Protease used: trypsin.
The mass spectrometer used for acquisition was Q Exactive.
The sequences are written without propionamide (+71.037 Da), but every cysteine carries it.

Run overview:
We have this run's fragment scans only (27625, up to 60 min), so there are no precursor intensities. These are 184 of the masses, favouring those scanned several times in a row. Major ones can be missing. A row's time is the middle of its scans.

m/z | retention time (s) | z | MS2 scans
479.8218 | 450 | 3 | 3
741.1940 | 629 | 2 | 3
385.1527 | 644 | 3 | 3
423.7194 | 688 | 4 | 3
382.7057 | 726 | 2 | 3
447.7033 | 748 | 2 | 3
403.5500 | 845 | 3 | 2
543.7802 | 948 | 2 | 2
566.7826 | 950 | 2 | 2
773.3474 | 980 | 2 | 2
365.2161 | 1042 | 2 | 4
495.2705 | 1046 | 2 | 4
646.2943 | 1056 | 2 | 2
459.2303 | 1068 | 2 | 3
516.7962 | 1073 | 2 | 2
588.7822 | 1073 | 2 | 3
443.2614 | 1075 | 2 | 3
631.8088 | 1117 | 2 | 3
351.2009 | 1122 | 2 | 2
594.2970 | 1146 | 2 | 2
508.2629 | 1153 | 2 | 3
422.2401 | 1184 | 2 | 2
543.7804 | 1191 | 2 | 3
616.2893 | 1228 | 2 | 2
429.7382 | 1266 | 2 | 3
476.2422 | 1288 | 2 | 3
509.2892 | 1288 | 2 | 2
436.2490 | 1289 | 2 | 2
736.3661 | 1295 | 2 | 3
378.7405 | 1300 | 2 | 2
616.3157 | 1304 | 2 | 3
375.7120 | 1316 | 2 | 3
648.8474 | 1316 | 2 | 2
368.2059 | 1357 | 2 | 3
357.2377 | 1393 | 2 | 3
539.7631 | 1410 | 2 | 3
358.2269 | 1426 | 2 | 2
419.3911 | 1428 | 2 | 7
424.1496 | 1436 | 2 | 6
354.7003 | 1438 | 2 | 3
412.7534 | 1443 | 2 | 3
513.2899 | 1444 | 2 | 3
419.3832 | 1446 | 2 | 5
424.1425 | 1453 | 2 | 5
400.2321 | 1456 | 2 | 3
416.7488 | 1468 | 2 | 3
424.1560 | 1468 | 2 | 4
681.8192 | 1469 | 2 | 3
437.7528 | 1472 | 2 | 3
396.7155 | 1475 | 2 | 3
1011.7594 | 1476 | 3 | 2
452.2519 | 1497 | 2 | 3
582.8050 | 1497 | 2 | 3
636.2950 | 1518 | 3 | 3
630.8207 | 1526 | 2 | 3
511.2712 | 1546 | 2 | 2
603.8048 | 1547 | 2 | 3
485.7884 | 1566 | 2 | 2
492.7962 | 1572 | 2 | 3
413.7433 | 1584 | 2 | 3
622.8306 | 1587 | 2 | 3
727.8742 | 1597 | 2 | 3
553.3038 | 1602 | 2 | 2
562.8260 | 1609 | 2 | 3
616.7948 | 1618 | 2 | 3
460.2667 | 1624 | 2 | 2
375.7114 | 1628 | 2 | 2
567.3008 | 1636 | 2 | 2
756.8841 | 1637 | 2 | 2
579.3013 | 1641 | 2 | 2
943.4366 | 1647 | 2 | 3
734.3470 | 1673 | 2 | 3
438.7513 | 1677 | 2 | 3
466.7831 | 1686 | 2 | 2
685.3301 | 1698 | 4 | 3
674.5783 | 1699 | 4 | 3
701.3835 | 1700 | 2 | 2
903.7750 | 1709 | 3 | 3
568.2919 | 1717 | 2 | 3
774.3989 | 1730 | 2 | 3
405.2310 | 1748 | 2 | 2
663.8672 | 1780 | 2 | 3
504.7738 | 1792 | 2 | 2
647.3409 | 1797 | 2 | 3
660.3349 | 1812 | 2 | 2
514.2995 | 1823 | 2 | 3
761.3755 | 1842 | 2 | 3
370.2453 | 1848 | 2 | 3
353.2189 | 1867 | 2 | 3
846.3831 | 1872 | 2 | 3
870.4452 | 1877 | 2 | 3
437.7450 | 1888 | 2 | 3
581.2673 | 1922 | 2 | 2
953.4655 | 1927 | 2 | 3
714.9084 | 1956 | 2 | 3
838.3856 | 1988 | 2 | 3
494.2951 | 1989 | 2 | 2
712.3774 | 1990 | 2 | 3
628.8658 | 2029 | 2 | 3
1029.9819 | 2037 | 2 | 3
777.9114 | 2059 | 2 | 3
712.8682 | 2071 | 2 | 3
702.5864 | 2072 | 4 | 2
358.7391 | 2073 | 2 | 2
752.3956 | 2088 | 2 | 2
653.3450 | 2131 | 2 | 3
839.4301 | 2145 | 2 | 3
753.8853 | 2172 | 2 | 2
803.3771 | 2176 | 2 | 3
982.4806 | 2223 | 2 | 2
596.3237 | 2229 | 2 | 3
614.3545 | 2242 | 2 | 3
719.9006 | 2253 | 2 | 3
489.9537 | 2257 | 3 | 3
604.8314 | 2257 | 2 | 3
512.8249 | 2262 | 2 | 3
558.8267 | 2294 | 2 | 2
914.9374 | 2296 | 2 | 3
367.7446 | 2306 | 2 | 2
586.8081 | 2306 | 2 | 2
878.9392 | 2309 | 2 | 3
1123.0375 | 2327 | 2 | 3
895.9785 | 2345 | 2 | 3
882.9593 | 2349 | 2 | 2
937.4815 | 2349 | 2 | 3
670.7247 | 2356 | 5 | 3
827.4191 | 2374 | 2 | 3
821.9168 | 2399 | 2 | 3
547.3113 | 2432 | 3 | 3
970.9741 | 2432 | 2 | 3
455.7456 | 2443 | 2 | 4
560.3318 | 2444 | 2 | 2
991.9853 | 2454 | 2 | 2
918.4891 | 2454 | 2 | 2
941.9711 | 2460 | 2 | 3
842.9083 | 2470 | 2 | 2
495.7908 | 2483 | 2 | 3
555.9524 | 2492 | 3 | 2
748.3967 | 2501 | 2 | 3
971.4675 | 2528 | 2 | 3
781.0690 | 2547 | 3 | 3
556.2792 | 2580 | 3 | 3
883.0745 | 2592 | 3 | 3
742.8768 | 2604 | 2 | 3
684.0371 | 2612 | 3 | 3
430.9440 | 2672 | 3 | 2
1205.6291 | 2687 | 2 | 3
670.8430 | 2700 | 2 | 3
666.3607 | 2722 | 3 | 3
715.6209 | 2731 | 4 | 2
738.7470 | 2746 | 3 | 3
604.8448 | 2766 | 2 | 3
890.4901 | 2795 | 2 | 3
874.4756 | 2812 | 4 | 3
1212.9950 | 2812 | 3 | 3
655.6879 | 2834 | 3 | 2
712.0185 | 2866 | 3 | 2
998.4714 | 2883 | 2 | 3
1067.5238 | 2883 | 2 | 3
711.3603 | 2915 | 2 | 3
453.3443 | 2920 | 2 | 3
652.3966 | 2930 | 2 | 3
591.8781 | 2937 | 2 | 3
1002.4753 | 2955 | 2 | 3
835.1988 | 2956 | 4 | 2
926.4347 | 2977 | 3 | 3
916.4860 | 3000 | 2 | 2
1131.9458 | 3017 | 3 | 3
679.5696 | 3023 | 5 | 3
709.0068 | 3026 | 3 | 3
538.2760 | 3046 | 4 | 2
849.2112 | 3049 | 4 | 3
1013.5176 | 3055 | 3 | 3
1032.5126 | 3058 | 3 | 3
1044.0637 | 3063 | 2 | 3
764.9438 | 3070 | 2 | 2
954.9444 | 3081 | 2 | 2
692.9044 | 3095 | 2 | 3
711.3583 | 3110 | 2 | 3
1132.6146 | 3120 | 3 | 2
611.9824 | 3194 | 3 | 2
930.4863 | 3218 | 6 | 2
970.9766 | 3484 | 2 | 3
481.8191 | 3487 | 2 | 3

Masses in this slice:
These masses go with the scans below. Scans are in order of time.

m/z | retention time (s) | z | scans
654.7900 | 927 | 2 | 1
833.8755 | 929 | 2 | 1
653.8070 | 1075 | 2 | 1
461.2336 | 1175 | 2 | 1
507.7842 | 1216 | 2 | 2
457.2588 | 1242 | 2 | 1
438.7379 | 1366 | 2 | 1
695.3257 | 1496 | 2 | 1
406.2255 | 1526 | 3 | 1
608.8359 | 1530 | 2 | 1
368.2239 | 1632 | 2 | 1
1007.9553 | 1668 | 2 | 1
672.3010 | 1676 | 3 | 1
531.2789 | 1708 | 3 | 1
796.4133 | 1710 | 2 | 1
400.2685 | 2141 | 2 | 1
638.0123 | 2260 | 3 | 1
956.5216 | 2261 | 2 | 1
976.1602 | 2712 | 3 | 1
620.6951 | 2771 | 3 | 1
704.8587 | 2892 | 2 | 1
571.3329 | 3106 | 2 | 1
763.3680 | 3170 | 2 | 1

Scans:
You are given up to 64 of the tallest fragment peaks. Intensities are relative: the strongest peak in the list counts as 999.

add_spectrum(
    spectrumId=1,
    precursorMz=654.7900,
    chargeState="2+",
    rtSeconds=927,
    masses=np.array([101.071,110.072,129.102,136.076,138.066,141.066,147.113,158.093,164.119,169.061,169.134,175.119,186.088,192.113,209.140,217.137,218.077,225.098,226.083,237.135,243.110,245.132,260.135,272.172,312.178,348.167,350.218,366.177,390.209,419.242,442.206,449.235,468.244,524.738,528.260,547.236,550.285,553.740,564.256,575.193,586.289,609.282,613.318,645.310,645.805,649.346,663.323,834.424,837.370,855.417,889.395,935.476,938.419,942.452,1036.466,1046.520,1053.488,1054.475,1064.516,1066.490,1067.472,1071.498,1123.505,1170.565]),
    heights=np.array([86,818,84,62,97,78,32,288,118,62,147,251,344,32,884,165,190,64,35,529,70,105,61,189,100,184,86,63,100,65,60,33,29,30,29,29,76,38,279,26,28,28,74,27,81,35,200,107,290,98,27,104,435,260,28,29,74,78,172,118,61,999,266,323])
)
Peaks accounted for: {"101.07": "imm(Q)", "158.09": "a2", "169.06": "b2-NH3", "175.12": "y1", "186.09": "b2", "225.10": "b3-H2O", "226.08": "b3-NH3", "243.11": "b3", "390.21": "y3", "524.74": "y8-H2O²⁺", "547.24": "y4-NH3", "553.74": "y9-NH3²⁺", "564.26": "y4", "645.31": "y5-H2O", "663.32": "y5", "837.37": "y6", "938.42": "y7", "1066.49": "y8", "1123.51": "y9"}
Peptide call: NAGQTCVCTNR (confidence 0.90)
Likely co-fragmented peptide: HVESNQGHFPR/2 at m/z 654.31, with b2 237.14, y2 272.17, b3 366.18, y3 419.24, y5 613.32, y7 855.42, b8 889.40, y8 942.45, b9 1036.47, y9 1071.50, y10 1170.57

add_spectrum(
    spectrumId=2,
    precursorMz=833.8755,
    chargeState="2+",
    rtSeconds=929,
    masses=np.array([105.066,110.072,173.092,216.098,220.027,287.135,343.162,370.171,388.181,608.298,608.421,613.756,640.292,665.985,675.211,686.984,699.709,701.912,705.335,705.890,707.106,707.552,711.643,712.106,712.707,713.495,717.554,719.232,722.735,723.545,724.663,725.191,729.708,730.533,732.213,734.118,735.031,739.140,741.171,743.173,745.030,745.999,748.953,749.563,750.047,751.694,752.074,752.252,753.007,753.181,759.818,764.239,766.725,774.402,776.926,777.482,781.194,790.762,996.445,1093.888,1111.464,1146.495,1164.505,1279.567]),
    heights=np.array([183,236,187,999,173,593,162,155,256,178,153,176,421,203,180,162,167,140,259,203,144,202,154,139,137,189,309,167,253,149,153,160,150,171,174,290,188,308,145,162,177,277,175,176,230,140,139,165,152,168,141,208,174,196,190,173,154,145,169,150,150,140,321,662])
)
Peaks accounted for: {"110.07": "imm(H)", "216.10": "b2", "287.14": "b3", "370.17": "b4-H2O", "388.18": "b4", "640.29": "y12²⁺", "996.45": "y9", "1111.46": "y10", "1164.51": "y11-H2O", "1279.57": "y12"}
Peptide call: SQATPADNNNQTATHP (confidence 0.80)

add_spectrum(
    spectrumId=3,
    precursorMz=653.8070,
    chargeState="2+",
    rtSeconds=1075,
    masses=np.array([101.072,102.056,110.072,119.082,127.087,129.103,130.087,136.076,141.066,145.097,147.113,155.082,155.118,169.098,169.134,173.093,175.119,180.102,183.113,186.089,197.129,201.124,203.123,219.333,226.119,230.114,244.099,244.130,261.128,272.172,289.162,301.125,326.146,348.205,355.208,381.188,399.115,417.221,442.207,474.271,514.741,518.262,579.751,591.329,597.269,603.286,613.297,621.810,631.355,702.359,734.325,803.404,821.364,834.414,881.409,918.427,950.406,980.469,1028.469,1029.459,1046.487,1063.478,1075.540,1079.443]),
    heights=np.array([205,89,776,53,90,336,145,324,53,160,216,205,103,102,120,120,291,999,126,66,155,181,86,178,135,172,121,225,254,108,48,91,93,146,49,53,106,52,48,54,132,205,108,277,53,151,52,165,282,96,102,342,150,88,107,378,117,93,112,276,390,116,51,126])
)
Peaks accounted for: {"101.07": "imm(Q)", "175.12": "y1", "197.13": "b2-CH4SO", "261.13": "b2", "289.16": "y2", "417.22": "y3", "514.74": "y9-H2O²⁺", "518.26": "y4", "597.27": "y10²⁺", "621.81": "prec-CH4SO²⁺", "631.36": "y5", "803.40": "y7", "918.43": "y8", "1028.47": "y9-H2O", "1029.46": "y9-NH3", "1046.49": "y9"}
Peptide call: LM[Oxidation]QN[Deamidated]GDLTQNR (confidence 0.99)

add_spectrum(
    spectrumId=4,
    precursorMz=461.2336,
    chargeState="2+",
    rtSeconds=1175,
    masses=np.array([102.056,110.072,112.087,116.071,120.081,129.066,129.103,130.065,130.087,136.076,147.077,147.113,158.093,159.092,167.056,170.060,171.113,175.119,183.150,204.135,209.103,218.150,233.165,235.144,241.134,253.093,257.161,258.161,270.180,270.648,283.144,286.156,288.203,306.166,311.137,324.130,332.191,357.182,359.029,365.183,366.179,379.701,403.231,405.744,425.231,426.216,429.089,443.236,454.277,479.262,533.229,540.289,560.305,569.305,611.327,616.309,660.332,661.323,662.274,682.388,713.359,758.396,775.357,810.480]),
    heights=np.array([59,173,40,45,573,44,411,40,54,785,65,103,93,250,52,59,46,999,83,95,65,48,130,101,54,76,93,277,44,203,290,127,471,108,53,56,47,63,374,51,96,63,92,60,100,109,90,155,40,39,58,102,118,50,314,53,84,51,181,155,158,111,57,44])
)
Peaks accounted for: {"110.07": "imm(H)", "112.09": "imm(R-NH3)", "120.08": "imm(F)", "136.08": "imm(Y)", "158.09": "y1-NH3", "175.12": "y1", "209.10": "int. AH", "253.09": "int. HD", "270.65": "y4²⁺", "283.14": "a2", "288.20": "y2", "306.17": "y5²⁺", "311.14": "b2", "324.13": "int. AHD", "366.18": "int. HDI", "379.70": "y6²⁺", "403.23": "y3", "540.29": "y4", "611.33": "y5", "758.40": "y6"}
Peptide call: YFAHDIR (confidence 0.99)

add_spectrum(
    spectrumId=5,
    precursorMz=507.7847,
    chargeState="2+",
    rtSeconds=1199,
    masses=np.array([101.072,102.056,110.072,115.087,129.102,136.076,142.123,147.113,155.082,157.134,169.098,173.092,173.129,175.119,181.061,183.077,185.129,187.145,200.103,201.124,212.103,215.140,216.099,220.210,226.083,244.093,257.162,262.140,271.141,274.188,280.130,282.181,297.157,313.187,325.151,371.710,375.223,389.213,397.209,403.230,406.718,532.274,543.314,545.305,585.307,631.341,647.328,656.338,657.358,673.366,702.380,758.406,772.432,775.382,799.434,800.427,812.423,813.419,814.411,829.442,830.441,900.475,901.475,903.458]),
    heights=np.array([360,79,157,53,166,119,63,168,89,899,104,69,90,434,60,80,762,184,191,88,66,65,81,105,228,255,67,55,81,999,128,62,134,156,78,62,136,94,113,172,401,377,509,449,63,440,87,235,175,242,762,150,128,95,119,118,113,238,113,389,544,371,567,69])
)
Peaks accounted for: {"101.07": "imm(Q)", "102.06": "imm(E)", "157.13": "a2", "175.12": "y1", "185.13": "b2", "200.10": "int. AQ", "257.16": "y2-NH3", "271.14": "int. AQA", "274.19": "y2", "313.19": "b3", "403.23": "y3", "406.72": "y7-H2O²⁺", "532.27": "y4", "631.34": "y5", "702.38": "y6", "812.42": "y7-H2O", "830.44": "y7", "901.48": "y8"}
Peptide call: IAQAVEEVR (confidence 0.99)

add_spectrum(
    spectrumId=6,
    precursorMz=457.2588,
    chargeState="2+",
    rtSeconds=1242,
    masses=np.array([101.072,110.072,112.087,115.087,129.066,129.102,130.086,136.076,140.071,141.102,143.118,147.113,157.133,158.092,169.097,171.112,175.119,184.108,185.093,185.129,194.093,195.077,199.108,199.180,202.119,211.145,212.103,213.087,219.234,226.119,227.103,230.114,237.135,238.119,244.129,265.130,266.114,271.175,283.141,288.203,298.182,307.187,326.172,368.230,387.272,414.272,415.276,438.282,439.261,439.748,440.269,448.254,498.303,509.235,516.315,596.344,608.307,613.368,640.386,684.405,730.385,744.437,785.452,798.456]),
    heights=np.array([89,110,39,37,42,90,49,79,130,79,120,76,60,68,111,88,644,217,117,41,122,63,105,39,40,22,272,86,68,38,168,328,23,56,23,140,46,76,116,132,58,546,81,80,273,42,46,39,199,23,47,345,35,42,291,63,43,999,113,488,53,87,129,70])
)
Peaks accounted for: {"101.07": "a1", "112.09": "imm(R-NH3)", "141.10": "int. AP-CO", "158.09": "y1-NH3", "169.10": "int. AP", "175.12": "y1", "199.11": "int. PE-CO", "202.12": "a2", "212.10": "b2-H2O", "213.09": "b2-NH3", "227.10": "int. PE", "230.11": "b2", "271.18": "y2-NH3", "283.14": "b3-H2O", "288.20": "y2", "298.18": "y5-H2O²⁺", "307.19": "y5²⁺", "326.17": "int. PEV", "387.27": "y3", "448.25": "prec-H2O²⁺", "498.30": "y4-H2O", "509.24": "b5-H2O", "516.32": "y4", "596.34": "y5-NH3", "608.31": "b6-H2O", "613.37": "y5", "684.41": "y6", "785.45": "y7"}
Peptide call: QTAPEVLR (confidence 0.99)

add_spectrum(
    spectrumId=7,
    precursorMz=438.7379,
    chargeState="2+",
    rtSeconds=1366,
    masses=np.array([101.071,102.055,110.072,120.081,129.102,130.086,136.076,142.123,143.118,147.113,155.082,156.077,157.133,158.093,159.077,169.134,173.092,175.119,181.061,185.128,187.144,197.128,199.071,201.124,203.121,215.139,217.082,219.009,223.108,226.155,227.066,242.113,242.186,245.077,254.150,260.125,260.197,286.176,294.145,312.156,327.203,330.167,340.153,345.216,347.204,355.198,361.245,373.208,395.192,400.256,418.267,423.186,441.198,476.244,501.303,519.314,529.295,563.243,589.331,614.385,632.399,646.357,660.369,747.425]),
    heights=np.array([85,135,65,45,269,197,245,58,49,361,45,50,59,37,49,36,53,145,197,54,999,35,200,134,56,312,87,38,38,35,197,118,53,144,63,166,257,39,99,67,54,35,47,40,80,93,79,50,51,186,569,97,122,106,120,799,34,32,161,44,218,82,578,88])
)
Peaks accounted for: {"102.06": "a1", "129.10": "y1-H2O", "130.09": "y1-NH3", "147.11": "y1", "159.08": "int. TG", "187.14": "int. LT-CO", "197.13": "int. LT-H2O", "201.12": "y4-NH3²⁺", "215.14": "int. LT", "217.08": "a2", "227.07": "b2-H2O", "242.11": "int. TGT-H2O", "242.19": "y2-H2O", "245.08": "b2", "260.13": "int. TGT", "260.20": "y2", "330.17": "a3", "340.15": "b3-H2O", "361.25": "y3", "373.21": "int. LTGT", "400.26": "y4-H2O", "418.27": "y4", "441.20": "b4-H2O", "501.30": "y5-H2O", "519.31": "y5", "614.39": "y6-H2O", "632.40": "y6", "747.43": "y7"}
Peptide call: EDLTGTLK (confidence 0.99)

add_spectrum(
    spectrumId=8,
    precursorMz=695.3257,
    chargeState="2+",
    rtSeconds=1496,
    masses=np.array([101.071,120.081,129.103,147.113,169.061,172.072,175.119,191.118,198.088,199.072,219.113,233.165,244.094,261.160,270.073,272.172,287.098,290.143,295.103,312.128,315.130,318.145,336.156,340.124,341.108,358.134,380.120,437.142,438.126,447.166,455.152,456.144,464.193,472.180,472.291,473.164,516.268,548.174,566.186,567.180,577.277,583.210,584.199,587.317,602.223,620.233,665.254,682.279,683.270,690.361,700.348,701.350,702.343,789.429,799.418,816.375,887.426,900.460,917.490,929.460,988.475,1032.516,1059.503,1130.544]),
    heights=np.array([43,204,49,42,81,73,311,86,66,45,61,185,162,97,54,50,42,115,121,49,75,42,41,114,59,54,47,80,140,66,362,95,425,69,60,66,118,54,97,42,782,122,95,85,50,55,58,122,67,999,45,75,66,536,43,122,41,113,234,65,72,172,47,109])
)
Peaks accounted for: {"101.07": "imm(Q)", "169.06": "b2-H2O", "172.07": "int. GN", "175.12": "y1", "244.09": "b3", "287.10": "int. GND", "290.14": "y2", "340.12": "b4-H2O", "341.11": "b4-NH3", "358.13": "b4", "447.17": "y3-NH3", "455.15": "b5-H2O", "464.19": "y3", "473.16": "b5", "577.28": "y4", "583.21": "b6-H2O", "584.20": "b6-NH3", "682.28": "b7-H2O", "683.27": "b7-NH3", "690.36": "y5", "789.43": "y6", "900.46": "y7-NH3", "917.49": "y7", "1032.52": "y8"}
Peptide call: EGGNDQVILCDR (confidence 0.99)

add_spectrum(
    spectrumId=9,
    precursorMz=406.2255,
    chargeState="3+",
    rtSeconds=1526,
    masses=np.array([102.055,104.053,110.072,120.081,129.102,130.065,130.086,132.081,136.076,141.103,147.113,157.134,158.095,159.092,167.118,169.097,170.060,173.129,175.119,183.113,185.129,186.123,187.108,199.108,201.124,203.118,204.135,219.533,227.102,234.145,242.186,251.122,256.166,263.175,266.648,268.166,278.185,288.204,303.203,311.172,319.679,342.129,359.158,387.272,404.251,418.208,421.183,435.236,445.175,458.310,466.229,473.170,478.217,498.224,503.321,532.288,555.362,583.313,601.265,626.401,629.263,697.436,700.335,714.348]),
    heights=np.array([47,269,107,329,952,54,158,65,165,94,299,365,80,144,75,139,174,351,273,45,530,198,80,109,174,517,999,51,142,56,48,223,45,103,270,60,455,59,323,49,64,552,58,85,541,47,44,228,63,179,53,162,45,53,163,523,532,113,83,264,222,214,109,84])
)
Peaks accounted for: {"102.06": "imm(E)", "104.05": "imm(M)", "129.10": "y1-H2O", "130.09": "y1-NH3", "147.11": "y1", "186.12": "y2-H2O", "187.11": "y2-NH3", "204.14": "y2", "242.19": "b2", "303.20": "y3", "342.13": "int. PED", "404.25": "y4", "473.17": "int. PEDM", "503.32": "y5", "583.31": "b5", "714.35": "b6"}
Peptide call: IKPEDMVTVGK (confidence 0.99)
Likely co-fragmented peptide: LAAPAVIR/2 at m/z 405.76, with y1 175.12, b2 185.13, b3 256.17, y2 288.20, y3 387.27, y4 458.31, y5 555.36, y6 626.40, y7 697.44

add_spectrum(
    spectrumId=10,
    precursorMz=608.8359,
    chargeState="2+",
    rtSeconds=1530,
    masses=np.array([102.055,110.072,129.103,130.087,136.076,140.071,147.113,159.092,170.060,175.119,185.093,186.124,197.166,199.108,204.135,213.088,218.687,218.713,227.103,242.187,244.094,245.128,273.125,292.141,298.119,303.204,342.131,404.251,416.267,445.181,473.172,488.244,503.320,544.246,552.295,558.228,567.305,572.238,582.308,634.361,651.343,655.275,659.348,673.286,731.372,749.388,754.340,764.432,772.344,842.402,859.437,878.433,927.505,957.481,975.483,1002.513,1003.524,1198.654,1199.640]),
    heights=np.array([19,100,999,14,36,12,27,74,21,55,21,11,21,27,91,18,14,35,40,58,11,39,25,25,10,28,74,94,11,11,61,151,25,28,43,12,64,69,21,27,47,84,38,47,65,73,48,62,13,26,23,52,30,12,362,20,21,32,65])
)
The same neutral mass as scan 9, at another charge and at about the same time. Shared peaks include that scan's b2, y1, y2, y3, y4 and y5.
Peaks accounted for: {"102.06": "imm(E)", "129.10": "y1-H2O", "130.09": "y1-NH3", "147.11": "y1", "186.12": "y2-H2O", "204.14": "y2", "242.19": "b2", "303.20": "y3", "342.13": "int. PED", "404.25": "y4", "473.17": "int. PEDM", "488.24": "y9²⁺", "503.32": "y5", "552.30": "y10²⁺", "572.24": "int. PEDMV", "634.36": "y6", "673.29": "int. PEDMVT", "731.37": "y7-H2O", "749.39": "y7", "878.43": "y8", "957.48": "y9-H2O", "975.48": "y9"}
Peptide call: IKPEDMVTVGK (confidence 0.99)

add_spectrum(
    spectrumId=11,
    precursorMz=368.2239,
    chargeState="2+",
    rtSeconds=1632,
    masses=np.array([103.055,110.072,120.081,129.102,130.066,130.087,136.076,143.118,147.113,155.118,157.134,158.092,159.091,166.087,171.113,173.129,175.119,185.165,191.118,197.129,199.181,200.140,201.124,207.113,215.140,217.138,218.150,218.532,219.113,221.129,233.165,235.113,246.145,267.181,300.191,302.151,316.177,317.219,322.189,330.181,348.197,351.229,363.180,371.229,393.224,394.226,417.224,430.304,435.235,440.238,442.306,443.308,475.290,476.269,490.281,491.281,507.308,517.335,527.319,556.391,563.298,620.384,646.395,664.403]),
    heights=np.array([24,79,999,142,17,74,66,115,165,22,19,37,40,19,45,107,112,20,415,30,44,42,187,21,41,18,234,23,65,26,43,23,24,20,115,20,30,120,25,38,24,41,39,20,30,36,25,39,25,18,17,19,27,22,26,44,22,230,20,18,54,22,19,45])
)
Peaks accounted for: {"120.08": "imm(F)", "129.10": "y1-H2O", "130.09": "y1-NH3", "143.12": "int. VA-CO", "147.11": "y1", "171.11": "int. VA", "191.12": "a2", "200.14": "y2-H2O", "201.12": "y2-NH3", "218.15": "y2", "219.11": "b2", "300.19": "y3-NH3", "317.22": "y3", "371.23": "int. SLVA", "430.30": "y4", "517.34": "y5", "646.40": "y6-H2O", "664.40": "y6"}
Peptide call: AFSLVAK (confidence 0.98)

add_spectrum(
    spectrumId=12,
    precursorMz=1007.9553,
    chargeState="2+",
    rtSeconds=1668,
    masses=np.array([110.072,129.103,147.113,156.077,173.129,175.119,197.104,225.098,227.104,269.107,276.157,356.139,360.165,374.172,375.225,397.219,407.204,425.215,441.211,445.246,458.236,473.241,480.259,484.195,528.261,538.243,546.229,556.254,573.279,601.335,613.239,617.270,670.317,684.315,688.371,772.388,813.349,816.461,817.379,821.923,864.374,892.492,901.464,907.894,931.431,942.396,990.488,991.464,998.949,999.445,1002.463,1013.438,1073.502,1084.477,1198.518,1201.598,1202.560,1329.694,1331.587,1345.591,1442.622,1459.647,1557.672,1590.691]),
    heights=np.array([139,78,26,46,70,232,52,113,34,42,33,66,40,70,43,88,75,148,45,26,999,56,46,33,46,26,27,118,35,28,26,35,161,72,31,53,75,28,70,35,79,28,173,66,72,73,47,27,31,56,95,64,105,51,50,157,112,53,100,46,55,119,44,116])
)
Peaks accounted for: {"110.07": "imm(H)", "173.13": "a2", "175.12": "y1", "197.10": "int. SH-CO", "225.10": "int. SH", "269.11": "int. HM", "356.14": "int. SHM", "397.22": "a4", "407.20": "b4-H2O", "425.22": "b4", "441.21": "y4-NH3", "458.24": "y4", "484.20": "int. SHMQ", "528.26": "a5", "538.24": "b5-H2O", "556.25": "b5", "670.32": "y6", "684.32": "b6", "813.35": "b7", "817.38": "y7", "864.37": "y15²⁺", "907.89": "y16²⁺", "931.43": "y8", "942.40": "b8", "998.95": "prec-H2O²⁺", "999.45": "prec-NH3²⁺", "1002.46": "y9", "1013.44": "b9", "1073.50": "y10", "1084.48": "b10", "1198.52": "b11", "1202.56": "y11", "1331.59": "y12", "1345.59": "b12", "1459.65": "y13", "1557.67": "b14", "1590.69": "y14"}
Peptide call: TVSHMQEEAANFPDPADR (confidence 0.99)

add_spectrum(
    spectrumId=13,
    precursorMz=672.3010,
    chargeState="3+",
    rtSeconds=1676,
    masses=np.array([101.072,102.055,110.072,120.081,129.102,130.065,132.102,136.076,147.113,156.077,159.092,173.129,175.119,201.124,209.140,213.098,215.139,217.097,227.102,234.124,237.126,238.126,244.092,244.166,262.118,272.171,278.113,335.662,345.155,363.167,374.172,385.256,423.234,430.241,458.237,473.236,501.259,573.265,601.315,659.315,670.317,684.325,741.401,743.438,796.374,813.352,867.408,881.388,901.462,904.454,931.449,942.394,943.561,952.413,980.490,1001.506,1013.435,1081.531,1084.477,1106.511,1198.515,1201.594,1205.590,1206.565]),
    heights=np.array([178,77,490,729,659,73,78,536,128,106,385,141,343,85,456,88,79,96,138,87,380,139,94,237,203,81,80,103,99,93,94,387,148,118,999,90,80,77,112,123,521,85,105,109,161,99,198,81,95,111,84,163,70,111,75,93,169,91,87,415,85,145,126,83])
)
The same neutral mass as scan 12, in a different charge state and at about the same time. Shared peaks include scan 12's b7, b8, b9, b10, b11, y1, y4 and y6.
Peaks accounted for: {"101.07": "imm(Q)", "102.06": "imm(E)", "110.07": "imm(H)", "120.08": "imm(F)", "173.13": "a2", "175.12": "y1", "201.12": "b2", "335.66": "y6²⁺", "458.24": "y4", "573.27": "y5", "670.32": "y6", "813.35": "b7", "942.39": "b8", "1013.44": "b9", "1084.48": "b10", "1198.52": "b11"}
Peptide call: TVSHMQEEAANFPDPADR (confidence 0.99)

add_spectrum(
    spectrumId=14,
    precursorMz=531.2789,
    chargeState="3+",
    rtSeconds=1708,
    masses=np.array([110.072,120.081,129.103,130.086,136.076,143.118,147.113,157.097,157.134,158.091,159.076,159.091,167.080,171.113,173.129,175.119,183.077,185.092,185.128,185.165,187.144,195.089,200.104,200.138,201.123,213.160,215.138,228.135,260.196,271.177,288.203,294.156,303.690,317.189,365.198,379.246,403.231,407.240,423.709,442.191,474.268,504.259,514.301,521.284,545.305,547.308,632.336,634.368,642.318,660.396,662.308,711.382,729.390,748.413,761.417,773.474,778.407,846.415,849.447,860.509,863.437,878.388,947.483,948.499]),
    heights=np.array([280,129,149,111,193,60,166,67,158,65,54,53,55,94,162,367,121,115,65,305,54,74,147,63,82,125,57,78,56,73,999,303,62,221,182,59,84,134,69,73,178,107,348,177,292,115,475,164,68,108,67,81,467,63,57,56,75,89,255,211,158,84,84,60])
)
Peaks accounted for: {"110.07": "imm(H)", "129.10": "a2", "157.10": "b2", "158.09": "y1-NH3", "159.08": "int. SA", "167.08": "int. PS-H2O", "175.12": "y1", "185.09": "int. PS", "195.09": "int. GH", "200.14": "int. LN-CO", "228.14": "int. LN", "271.18": "y2-NH3", "288.20": "y2", "294.16": "b3", "365.20": "y7²⁺", "379.25": "a4", "403.23": "y3", "407.24": "b4", "423.71": "b8-NH3²⁺", "442.19": "int. PSAAD", "474.27": "y4", "504.26": "b5-NH3", "521.28": "b5", "545.31": "y5", "632.34": "y6", "634.37": "b6", "711.38": "y7-H2O", "729.39": "y7", "748.41": "b7", "846.42": "b8-NH3", "863.44": "b8"}
Peptide call: VGHLNLNDPSAADLR (confidence 0.99)

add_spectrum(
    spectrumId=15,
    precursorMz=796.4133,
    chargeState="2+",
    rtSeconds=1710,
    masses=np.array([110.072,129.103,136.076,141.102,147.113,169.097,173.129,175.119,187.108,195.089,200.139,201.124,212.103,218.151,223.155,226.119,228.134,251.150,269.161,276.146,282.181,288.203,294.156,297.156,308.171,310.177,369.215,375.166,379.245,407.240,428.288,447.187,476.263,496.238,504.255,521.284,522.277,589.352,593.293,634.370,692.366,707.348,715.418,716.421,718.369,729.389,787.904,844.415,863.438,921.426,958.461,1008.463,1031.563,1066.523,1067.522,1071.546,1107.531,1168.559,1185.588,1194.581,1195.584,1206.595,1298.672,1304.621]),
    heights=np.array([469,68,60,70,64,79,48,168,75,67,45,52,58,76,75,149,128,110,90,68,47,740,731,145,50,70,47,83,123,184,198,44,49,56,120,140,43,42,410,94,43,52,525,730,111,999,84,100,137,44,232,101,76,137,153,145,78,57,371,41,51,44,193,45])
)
Same neutral mass as scan 14, in a different charge state and at about the same time. Recurring here: scan 14's b3, b4, b5, b6, b8, y1, y2 and y7.
Peaks accounted for: {"110.07": "imm(H)", "129.10": "a2", "175.12": "y1", "195.09": "int. GH", "223.16": "int. HL-CO", "251.15": "int. HL", "276.15": "b3-H2O", "288.20": "y2", "294.16": "b3", "308.17": "int. GHL", "379.25": "a4", "407.24": "b4", "504.26": "b5-NH3", "521.28": "b5", "593.29": "y11²⁺", "634.37": "b6", "718.37": "y13²⁺", "729.39": "y7", "787.90": "prec-NH3²⁺", "844.42": "y8", "863.44": "b8", "958.46": "y9", "1071.55": "y10", "1168.56": "y11-NH3", "1185.59": "y11", "1298.67": "y12", "1304.62": "b13"}
Peptide call: VGHLNLNDPSAADLR (confidence 0.99)
Likely co-fragmented peptide: INPAGAPNYVPGEYK/2 at m/z 795.40, with y1 147.11, b2 228.13, y2 310.18, y4 496.24, y6 692.37, y9 1066.52, y11 1194.58

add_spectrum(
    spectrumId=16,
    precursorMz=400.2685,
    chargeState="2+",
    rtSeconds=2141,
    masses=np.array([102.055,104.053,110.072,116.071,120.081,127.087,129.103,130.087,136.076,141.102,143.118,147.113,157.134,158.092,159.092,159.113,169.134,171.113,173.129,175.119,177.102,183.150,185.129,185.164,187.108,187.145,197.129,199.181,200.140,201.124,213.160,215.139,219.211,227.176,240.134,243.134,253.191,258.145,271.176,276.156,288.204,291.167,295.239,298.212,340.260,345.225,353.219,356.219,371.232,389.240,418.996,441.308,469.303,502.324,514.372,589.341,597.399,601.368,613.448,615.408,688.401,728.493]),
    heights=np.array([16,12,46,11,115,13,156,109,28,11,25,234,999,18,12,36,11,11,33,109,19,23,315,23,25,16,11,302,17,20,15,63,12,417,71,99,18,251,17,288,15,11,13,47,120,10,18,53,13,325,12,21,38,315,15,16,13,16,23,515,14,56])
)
Peaks accounted for: {"102.06": "imm(E)", "129.10": "y1-H2O", "130.09": "y1-NH3", "147.11": "y1", "157.13": "a2", "185.13": "b2", "199.18": "int. LL-CO", "215.14": "int. LE-CO", "227.18": "int. LL", "243.13": "int. LE", "258.15": "y2-H2O", "276.16": "y2", "298.21": "b3", "340.26": "int. LLL", "356.22": "int. LLE", "371.23": "y3-H2O", "389.24": "y3", "469.30": "int. LLLE", "502.32": "y4", "597.40": "y5-H2O", "615.41": "y5", "728.49": "y6"}
Peptide call: ALLLLEK (confidence 0.95)

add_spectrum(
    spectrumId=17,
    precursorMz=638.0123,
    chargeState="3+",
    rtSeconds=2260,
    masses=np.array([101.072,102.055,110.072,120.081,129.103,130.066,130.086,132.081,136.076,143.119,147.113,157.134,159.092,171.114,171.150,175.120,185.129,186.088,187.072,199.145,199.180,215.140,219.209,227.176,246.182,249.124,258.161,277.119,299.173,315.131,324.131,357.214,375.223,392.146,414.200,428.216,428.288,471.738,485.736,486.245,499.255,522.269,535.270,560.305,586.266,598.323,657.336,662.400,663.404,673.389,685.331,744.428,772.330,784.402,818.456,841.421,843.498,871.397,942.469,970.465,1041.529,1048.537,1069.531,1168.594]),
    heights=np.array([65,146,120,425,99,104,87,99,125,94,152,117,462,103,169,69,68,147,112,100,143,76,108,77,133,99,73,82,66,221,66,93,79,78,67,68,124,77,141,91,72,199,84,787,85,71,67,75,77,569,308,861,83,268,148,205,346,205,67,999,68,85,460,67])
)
Peaks accounted for: {"101.07": "imm(Q)", "102.06": "imm(E)", "110.07": "imm(H)", "129.10": "y1-H2O", "130.09": "y1-NH3", "136.08": "imm(Y)", "143.12": "int. VA-CO", "147.11": "y1", "157.13": "int. AI-CO", "171.11": "int. VA", "171.15": "a2", "185.13": "int. AI", "186.09": "int. GQ", "187.07": "int. GE", "199.15": "b2", "246.18": "y2", "299.17": "int. IGQ", "315.13": "int. GQE", "324.13": "int. GHE", "357.21": "y3-H2O", "375.22": "y3", "414.20": "int. GQEV", "428.22": "int. IGQE", "485.74": "b9²⁺", "522.27": "b5", "535.27": "b10²⁺", "560.31": "y5", "657.34": "a6", "673.39": "y6", "685.33": "b6", "744.43": "y7", "784.40": "b7", "841.42": "b8", "843.50": "y8", "942.47": "a9", "970.47": "b9", "1069.53": "b10", "1168.59": "b11"}
Peptide call: VVGHEYVGEVVAIGQEVK (confidence 0.99)

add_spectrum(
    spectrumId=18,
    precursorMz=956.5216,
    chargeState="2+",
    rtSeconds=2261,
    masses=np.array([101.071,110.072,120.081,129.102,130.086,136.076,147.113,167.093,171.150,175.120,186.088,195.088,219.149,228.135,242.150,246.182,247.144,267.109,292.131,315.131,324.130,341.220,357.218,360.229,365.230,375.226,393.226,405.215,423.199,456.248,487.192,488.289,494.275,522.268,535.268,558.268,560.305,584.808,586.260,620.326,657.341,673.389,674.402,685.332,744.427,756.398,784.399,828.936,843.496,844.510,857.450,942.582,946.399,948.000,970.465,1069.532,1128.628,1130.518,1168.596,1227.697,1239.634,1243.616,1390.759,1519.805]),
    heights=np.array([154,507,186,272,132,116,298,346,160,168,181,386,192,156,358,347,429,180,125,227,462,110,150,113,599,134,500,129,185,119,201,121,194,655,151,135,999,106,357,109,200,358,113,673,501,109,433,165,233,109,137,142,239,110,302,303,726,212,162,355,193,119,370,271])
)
Same neutral mass as scan 17, at another charge and at about the same time. Shared peaks include that scan's b11, y1, y2, y3, y5, y6, y7 and y8.
Peaks accounted for: {"101.07": "imm(Q)", "110.07": "imm(H)", "129.10": "y1-H2O", "130.09": "y1-NH3", "136.08": "imm(Y)", "147.11": "y1", "167.09": "int. GH-CO", "171.15": "a2", "186.09": "int. GQ", "195.09": "int. GH", "242.15": "int. AIG", "246.18": "y2", "267.11": "int. HE", "315.13": "int. GQE", "324.13": "int. GHE", "341.22": "int. VAIG", "357.22": "y3-H2O", "365.23": "a4", "375.23": "y3", "393.23": "b4", "423.20": "int. VGHE", "487.19": "int. GHEY", "494.28": "a5", "522.27": "b5", "535.27": "b10²⁺", "560.31": "y5", "584.81": "b11²⁺", "620.33": "b12²⁺", "657.34": "a6", "673.39": "y6", "685.33": "b6", "744.43": "y7", "784.40": "b7", "828.94": "y15²⁺", "843.50": "y8", "857.45": "y16²⁺", "948.00": "prec-NH3²⁺", "970.47": "b9", "1069.53": "b10", "1128.63": "y11", "1168.60": "b11", "1227.70": "y12", "1239.63": "b12", "1390.76": "y13", "1519.81": "y14"}
Peptide call: VVGHEYVGEVVAIGQEVK (confidence 0.90)

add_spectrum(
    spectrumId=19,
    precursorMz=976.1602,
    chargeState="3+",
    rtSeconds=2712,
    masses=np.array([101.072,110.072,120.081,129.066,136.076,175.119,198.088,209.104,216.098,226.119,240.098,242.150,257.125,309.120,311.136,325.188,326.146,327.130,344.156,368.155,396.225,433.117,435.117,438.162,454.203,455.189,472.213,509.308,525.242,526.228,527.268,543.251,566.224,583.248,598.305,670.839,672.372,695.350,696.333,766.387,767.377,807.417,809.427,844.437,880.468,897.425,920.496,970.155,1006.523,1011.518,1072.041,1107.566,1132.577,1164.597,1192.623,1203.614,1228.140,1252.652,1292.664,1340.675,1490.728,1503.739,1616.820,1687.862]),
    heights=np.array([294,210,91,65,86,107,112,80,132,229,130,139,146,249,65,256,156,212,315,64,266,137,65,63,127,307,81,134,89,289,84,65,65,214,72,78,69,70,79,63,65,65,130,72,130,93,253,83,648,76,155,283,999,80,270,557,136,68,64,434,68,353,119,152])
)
Peaks accounted for: {"101.07": "a1", "110.07": "imm(H)", "120.08": "imm(F)", "129.07": "int. AG", "136.08": "imm(Y)", "175.12": "y1", "198.09": "b2-H2O", "209.10": "int. HA", "216.10": "b2", "226.12": "int. PQ", "242.15": "int. AGI", "257.13": "int. QQ", "325.19": "int. PQV", "326.15": "b3-H2O", "327.13": "b3-NH3", "344.16": "b3", "396.23": "int. PQVA", "454.20": "b4-H2O", "455.19": "b4-NH3", "472.21": "b4", "509.31": "int. PQVAI", "525.24": "b5-H2O", "526.23": "b5-NH3", "543.25": "b5", "583.25": "b6-NH3", "670.84": "y13²⁺", "672.37": "int. PQVAIY", "695.35": "b7-H2O", "696.33": "b7-NH3", "766.39": "b8-H2O", "767.38": "b8-NH3", "807.42": "y8", "844.44": "y16²⁺", "897.43": "b9-H2O", "920.50": "y9", "970.16": "prec-H2O³⁺", "1006.52": "y19²⁺", "1072.04": "y20²⁺", "1107.57": "y21²⁺", "1132.58": "y11", "1192.62": "y23²⁺", "1203.61": "y12", "1228.14": "y24²⁺", "1340.68": "y13", "1503.74": "y14", "1616.82": "y15", "1687.86": "y16"}
Peptide call: QSQQAGIAMPQVAIYHAPDINAFATGAR (confidence 0.99)

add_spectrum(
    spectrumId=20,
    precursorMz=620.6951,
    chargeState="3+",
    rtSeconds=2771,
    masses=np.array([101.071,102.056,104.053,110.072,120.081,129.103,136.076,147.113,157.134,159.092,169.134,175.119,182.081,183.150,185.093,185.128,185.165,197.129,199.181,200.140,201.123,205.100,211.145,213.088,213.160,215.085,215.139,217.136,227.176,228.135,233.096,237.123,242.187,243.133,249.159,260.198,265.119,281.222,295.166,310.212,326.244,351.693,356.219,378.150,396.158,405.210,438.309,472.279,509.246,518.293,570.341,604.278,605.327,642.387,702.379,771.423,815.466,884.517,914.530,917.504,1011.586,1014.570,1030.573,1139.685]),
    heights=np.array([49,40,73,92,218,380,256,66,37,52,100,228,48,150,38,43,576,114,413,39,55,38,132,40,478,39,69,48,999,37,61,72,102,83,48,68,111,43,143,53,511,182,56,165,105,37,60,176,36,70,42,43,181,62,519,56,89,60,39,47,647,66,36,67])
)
Peaks accounted for: {"102.06": "imm(E)", "104.05": "imm(M)", "136.08": "imm(Y)", "175.12": "y1", "185.17": "a2", "213.16": "b2", "310.21": "int. PVL", "351.69": "y6²⁺", "378.15": "int. MTY-H2O", "396.16": "int. MTY", "405.21": "y3", "438.31": "int. LKPV", "509.25": "int. LMTY", "518.29": "y4", "570.34": "y10²⁺", "605.33": "y5", "702.38": "y6", "815.47": "y7", "914.53": "y8", "1011.59": "y9", "1139.69": "y10"}
Peptide call: VLMTYLKPVLPSLTER (confidence 0.99)
Likely co-fragmented peptide: ILEIEGLPDLK/2 at m/z 620.37, with y1 147.11, b2 227.18, y2 260.20, b3 356.22, y4 472.28, y6 642.39, y7 771.42

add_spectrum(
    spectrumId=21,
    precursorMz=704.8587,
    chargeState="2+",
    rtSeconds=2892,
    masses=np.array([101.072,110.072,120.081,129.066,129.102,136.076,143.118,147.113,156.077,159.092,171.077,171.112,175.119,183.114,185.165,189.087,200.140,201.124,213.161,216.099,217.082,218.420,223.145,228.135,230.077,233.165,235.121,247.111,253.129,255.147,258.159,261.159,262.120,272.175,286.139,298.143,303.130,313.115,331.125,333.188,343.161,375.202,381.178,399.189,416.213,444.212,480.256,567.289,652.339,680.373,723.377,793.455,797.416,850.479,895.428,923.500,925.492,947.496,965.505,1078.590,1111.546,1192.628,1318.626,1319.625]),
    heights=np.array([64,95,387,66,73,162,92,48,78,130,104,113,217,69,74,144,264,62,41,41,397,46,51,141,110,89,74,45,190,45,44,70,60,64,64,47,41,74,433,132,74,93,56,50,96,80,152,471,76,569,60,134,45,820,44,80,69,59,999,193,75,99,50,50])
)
Peaks accounted for: {"120.08": "imm(F)", "143.12": "int. GL-CO", "171.11": "int. GL", "175.12": "y1", "183.11": "int. LS-H2O", "189.09": "a2", "200.14": "int. NL-CO", "201.12": "int. LS", "217.08": "b2", "228.14": "int. NL", "230.08": "int. DN", "258.16": "y2-H2O", "286.14": "int. LDG", "303.13": "a3", "313.12": "b3-H2O", "331.13": "b3", "333.19": "y3", "343.16": "int. DNL", "416.21": "a4", "444.21": "b4", "480.26": "y4", "567.29": "y5", "680.37": "y6", "793.46": "y7", "850.48": "y8", "947.50": "y9-H2O", "965.51": "y9", "1078.59": "y10", "1192.63": "y11"}
Peptide call: TDNLDGLLSFGTR (confidence 0.99)

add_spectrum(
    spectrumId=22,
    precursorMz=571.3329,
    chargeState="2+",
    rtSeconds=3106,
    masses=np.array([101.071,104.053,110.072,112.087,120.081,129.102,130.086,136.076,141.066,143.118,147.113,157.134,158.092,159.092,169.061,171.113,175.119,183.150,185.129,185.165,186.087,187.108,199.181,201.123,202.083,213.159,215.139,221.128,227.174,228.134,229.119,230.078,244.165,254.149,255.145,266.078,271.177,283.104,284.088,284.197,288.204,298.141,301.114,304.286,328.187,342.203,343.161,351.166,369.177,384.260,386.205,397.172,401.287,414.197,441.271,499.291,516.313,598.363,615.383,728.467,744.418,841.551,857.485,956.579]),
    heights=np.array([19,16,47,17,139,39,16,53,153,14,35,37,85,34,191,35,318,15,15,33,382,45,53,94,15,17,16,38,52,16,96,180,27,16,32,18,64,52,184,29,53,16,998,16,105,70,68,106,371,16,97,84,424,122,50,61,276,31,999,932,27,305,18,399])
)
Peaks accounted for: {"112.09": "imm(R-NH3)", "158.09": "a2", "169.06": "b2-NH3", "175.12": "y1", "185.17": "int. IV-CO", "186.09": "b2", "199.18": "int. LI-CO", "201.12": "int. DL-CO", "202.08": "int. ND-CO", "213.16": "int. IV", "227.17": "int. LI", "229.12": "int. DL", "230.08": "int. ND", "271.18": "y2-NH3", "283.10": "b3-H2O", "284.09": "b3-NH3", "288.20": "y2", "301.11": "b3", "328.19": "int. IVD", "342.20": "int. DLI", "343.16": "int. NDL", "384.26": "y3-NH3", "386.21": "a4", "397.17": "b4-NH3", "401.29": "y3", "414.20": "b4", "441.27": "int. DLIV", "499.29": "y4-NH3", "516.31": "y4", "615.38": "y5", "728.47": "y6", "841.55": "y7", "956.58": "y8"}
Peptide call: ANDLIVDLLR (confidence 0.99)

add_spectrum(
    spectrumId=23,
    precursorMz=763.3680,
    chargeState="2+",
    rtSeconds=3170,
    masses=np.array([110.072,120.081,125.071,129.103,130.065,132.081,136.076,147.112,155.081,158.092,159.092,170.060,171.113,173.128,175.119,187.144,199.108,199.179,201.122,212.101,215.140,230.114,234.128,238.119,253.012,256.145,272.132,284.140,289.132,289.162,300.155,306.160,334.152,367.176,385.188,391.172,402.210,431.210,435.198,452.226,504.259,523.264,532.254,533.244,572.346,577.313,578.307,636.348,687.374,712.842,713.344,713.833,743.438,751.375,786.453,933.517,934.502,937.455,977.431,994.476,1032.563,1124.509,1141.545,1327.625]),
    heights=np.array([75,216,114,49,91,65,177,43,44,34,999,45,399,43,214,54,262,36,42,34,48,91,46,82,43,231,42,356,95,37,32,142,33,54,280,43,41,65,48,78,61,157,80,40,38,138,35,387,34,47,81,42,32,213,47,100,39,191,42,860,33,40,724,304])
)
Peaks accounted for: {"120.08": "imm(F)", "136.08": "imm(Y)", "158.09": "y1-NH3", "159.09": "imm(W)", "171.11": "a2", "175.12": "y1", "199.11": "b2", "256.15": "int. PW-CO", "272.13": "y2-NH3", "284.14": "int. PW", "289.16": "y2", "300.16": "int. DLA", "367.18": "b3-H2O", "385.19": "b3", "431.21": "int. PWF", "435.20": "y3-NH3", "452.23": "y3", "504.26": "a4", "523.26": "y4", "532.25": "b4", "636.35": "y5", "712.84": "y11²⁺", "751.38": "y6", "937.46": "y7", "994.48": "y8", "1124.51": "y9-NH3", "1141.55": "y9", "1327.63": "y10"}
Peptide call: TPWFGWDLAYNR (confidence 0.99)

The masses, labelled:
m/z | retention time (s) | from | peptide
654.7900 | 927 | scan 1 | NAGQTCVCTNR
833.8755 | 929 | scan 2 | SQATPADNNNQTATHP (uncertain)
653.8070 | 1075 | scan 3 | LM[Oxidation]QN[Deamidated]GDLTQNR
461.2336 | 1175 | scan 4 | YFAHDIR
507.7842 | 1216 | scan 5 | IAQAVEEVR
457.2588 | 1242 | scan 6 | QTAPEVLR
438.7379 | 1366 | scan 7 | EDLTGTLK
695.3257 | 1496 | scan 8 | EGGNDQVILCDR
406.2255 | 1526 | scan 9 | IKPEDMVTVGK
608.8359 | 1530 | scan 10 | IKPEDMVTVGK
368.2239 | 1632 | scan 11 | AFSLVAK
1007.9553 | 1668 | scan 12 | TVSHMQEEAANFPDPADR
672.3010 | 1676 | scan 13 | TVSHMQEEAANFPDPADR
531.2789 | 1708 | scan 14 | VGHLNLNDPSAADLR
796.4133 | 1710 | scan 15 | VGHLNLNDPSAADLR
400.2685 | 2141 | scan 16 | ALLLLEK
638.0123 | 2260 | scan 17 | VVGHEYVGEVVAIGQEVK
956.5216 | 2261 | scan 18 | VVGHEYVGEVVAIGQEVK
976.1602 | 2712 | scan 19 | QSQQAGIAMPQVAIYHAPDINAFATGAR
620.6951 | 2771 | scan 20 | VLMTYLKPVLPSLTER
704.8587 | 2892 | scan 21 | TDNLDGLLSFGTR
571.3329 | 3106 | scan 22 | ANDLIVDLLR
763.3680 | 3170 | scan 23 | TPWFGWDLAYNR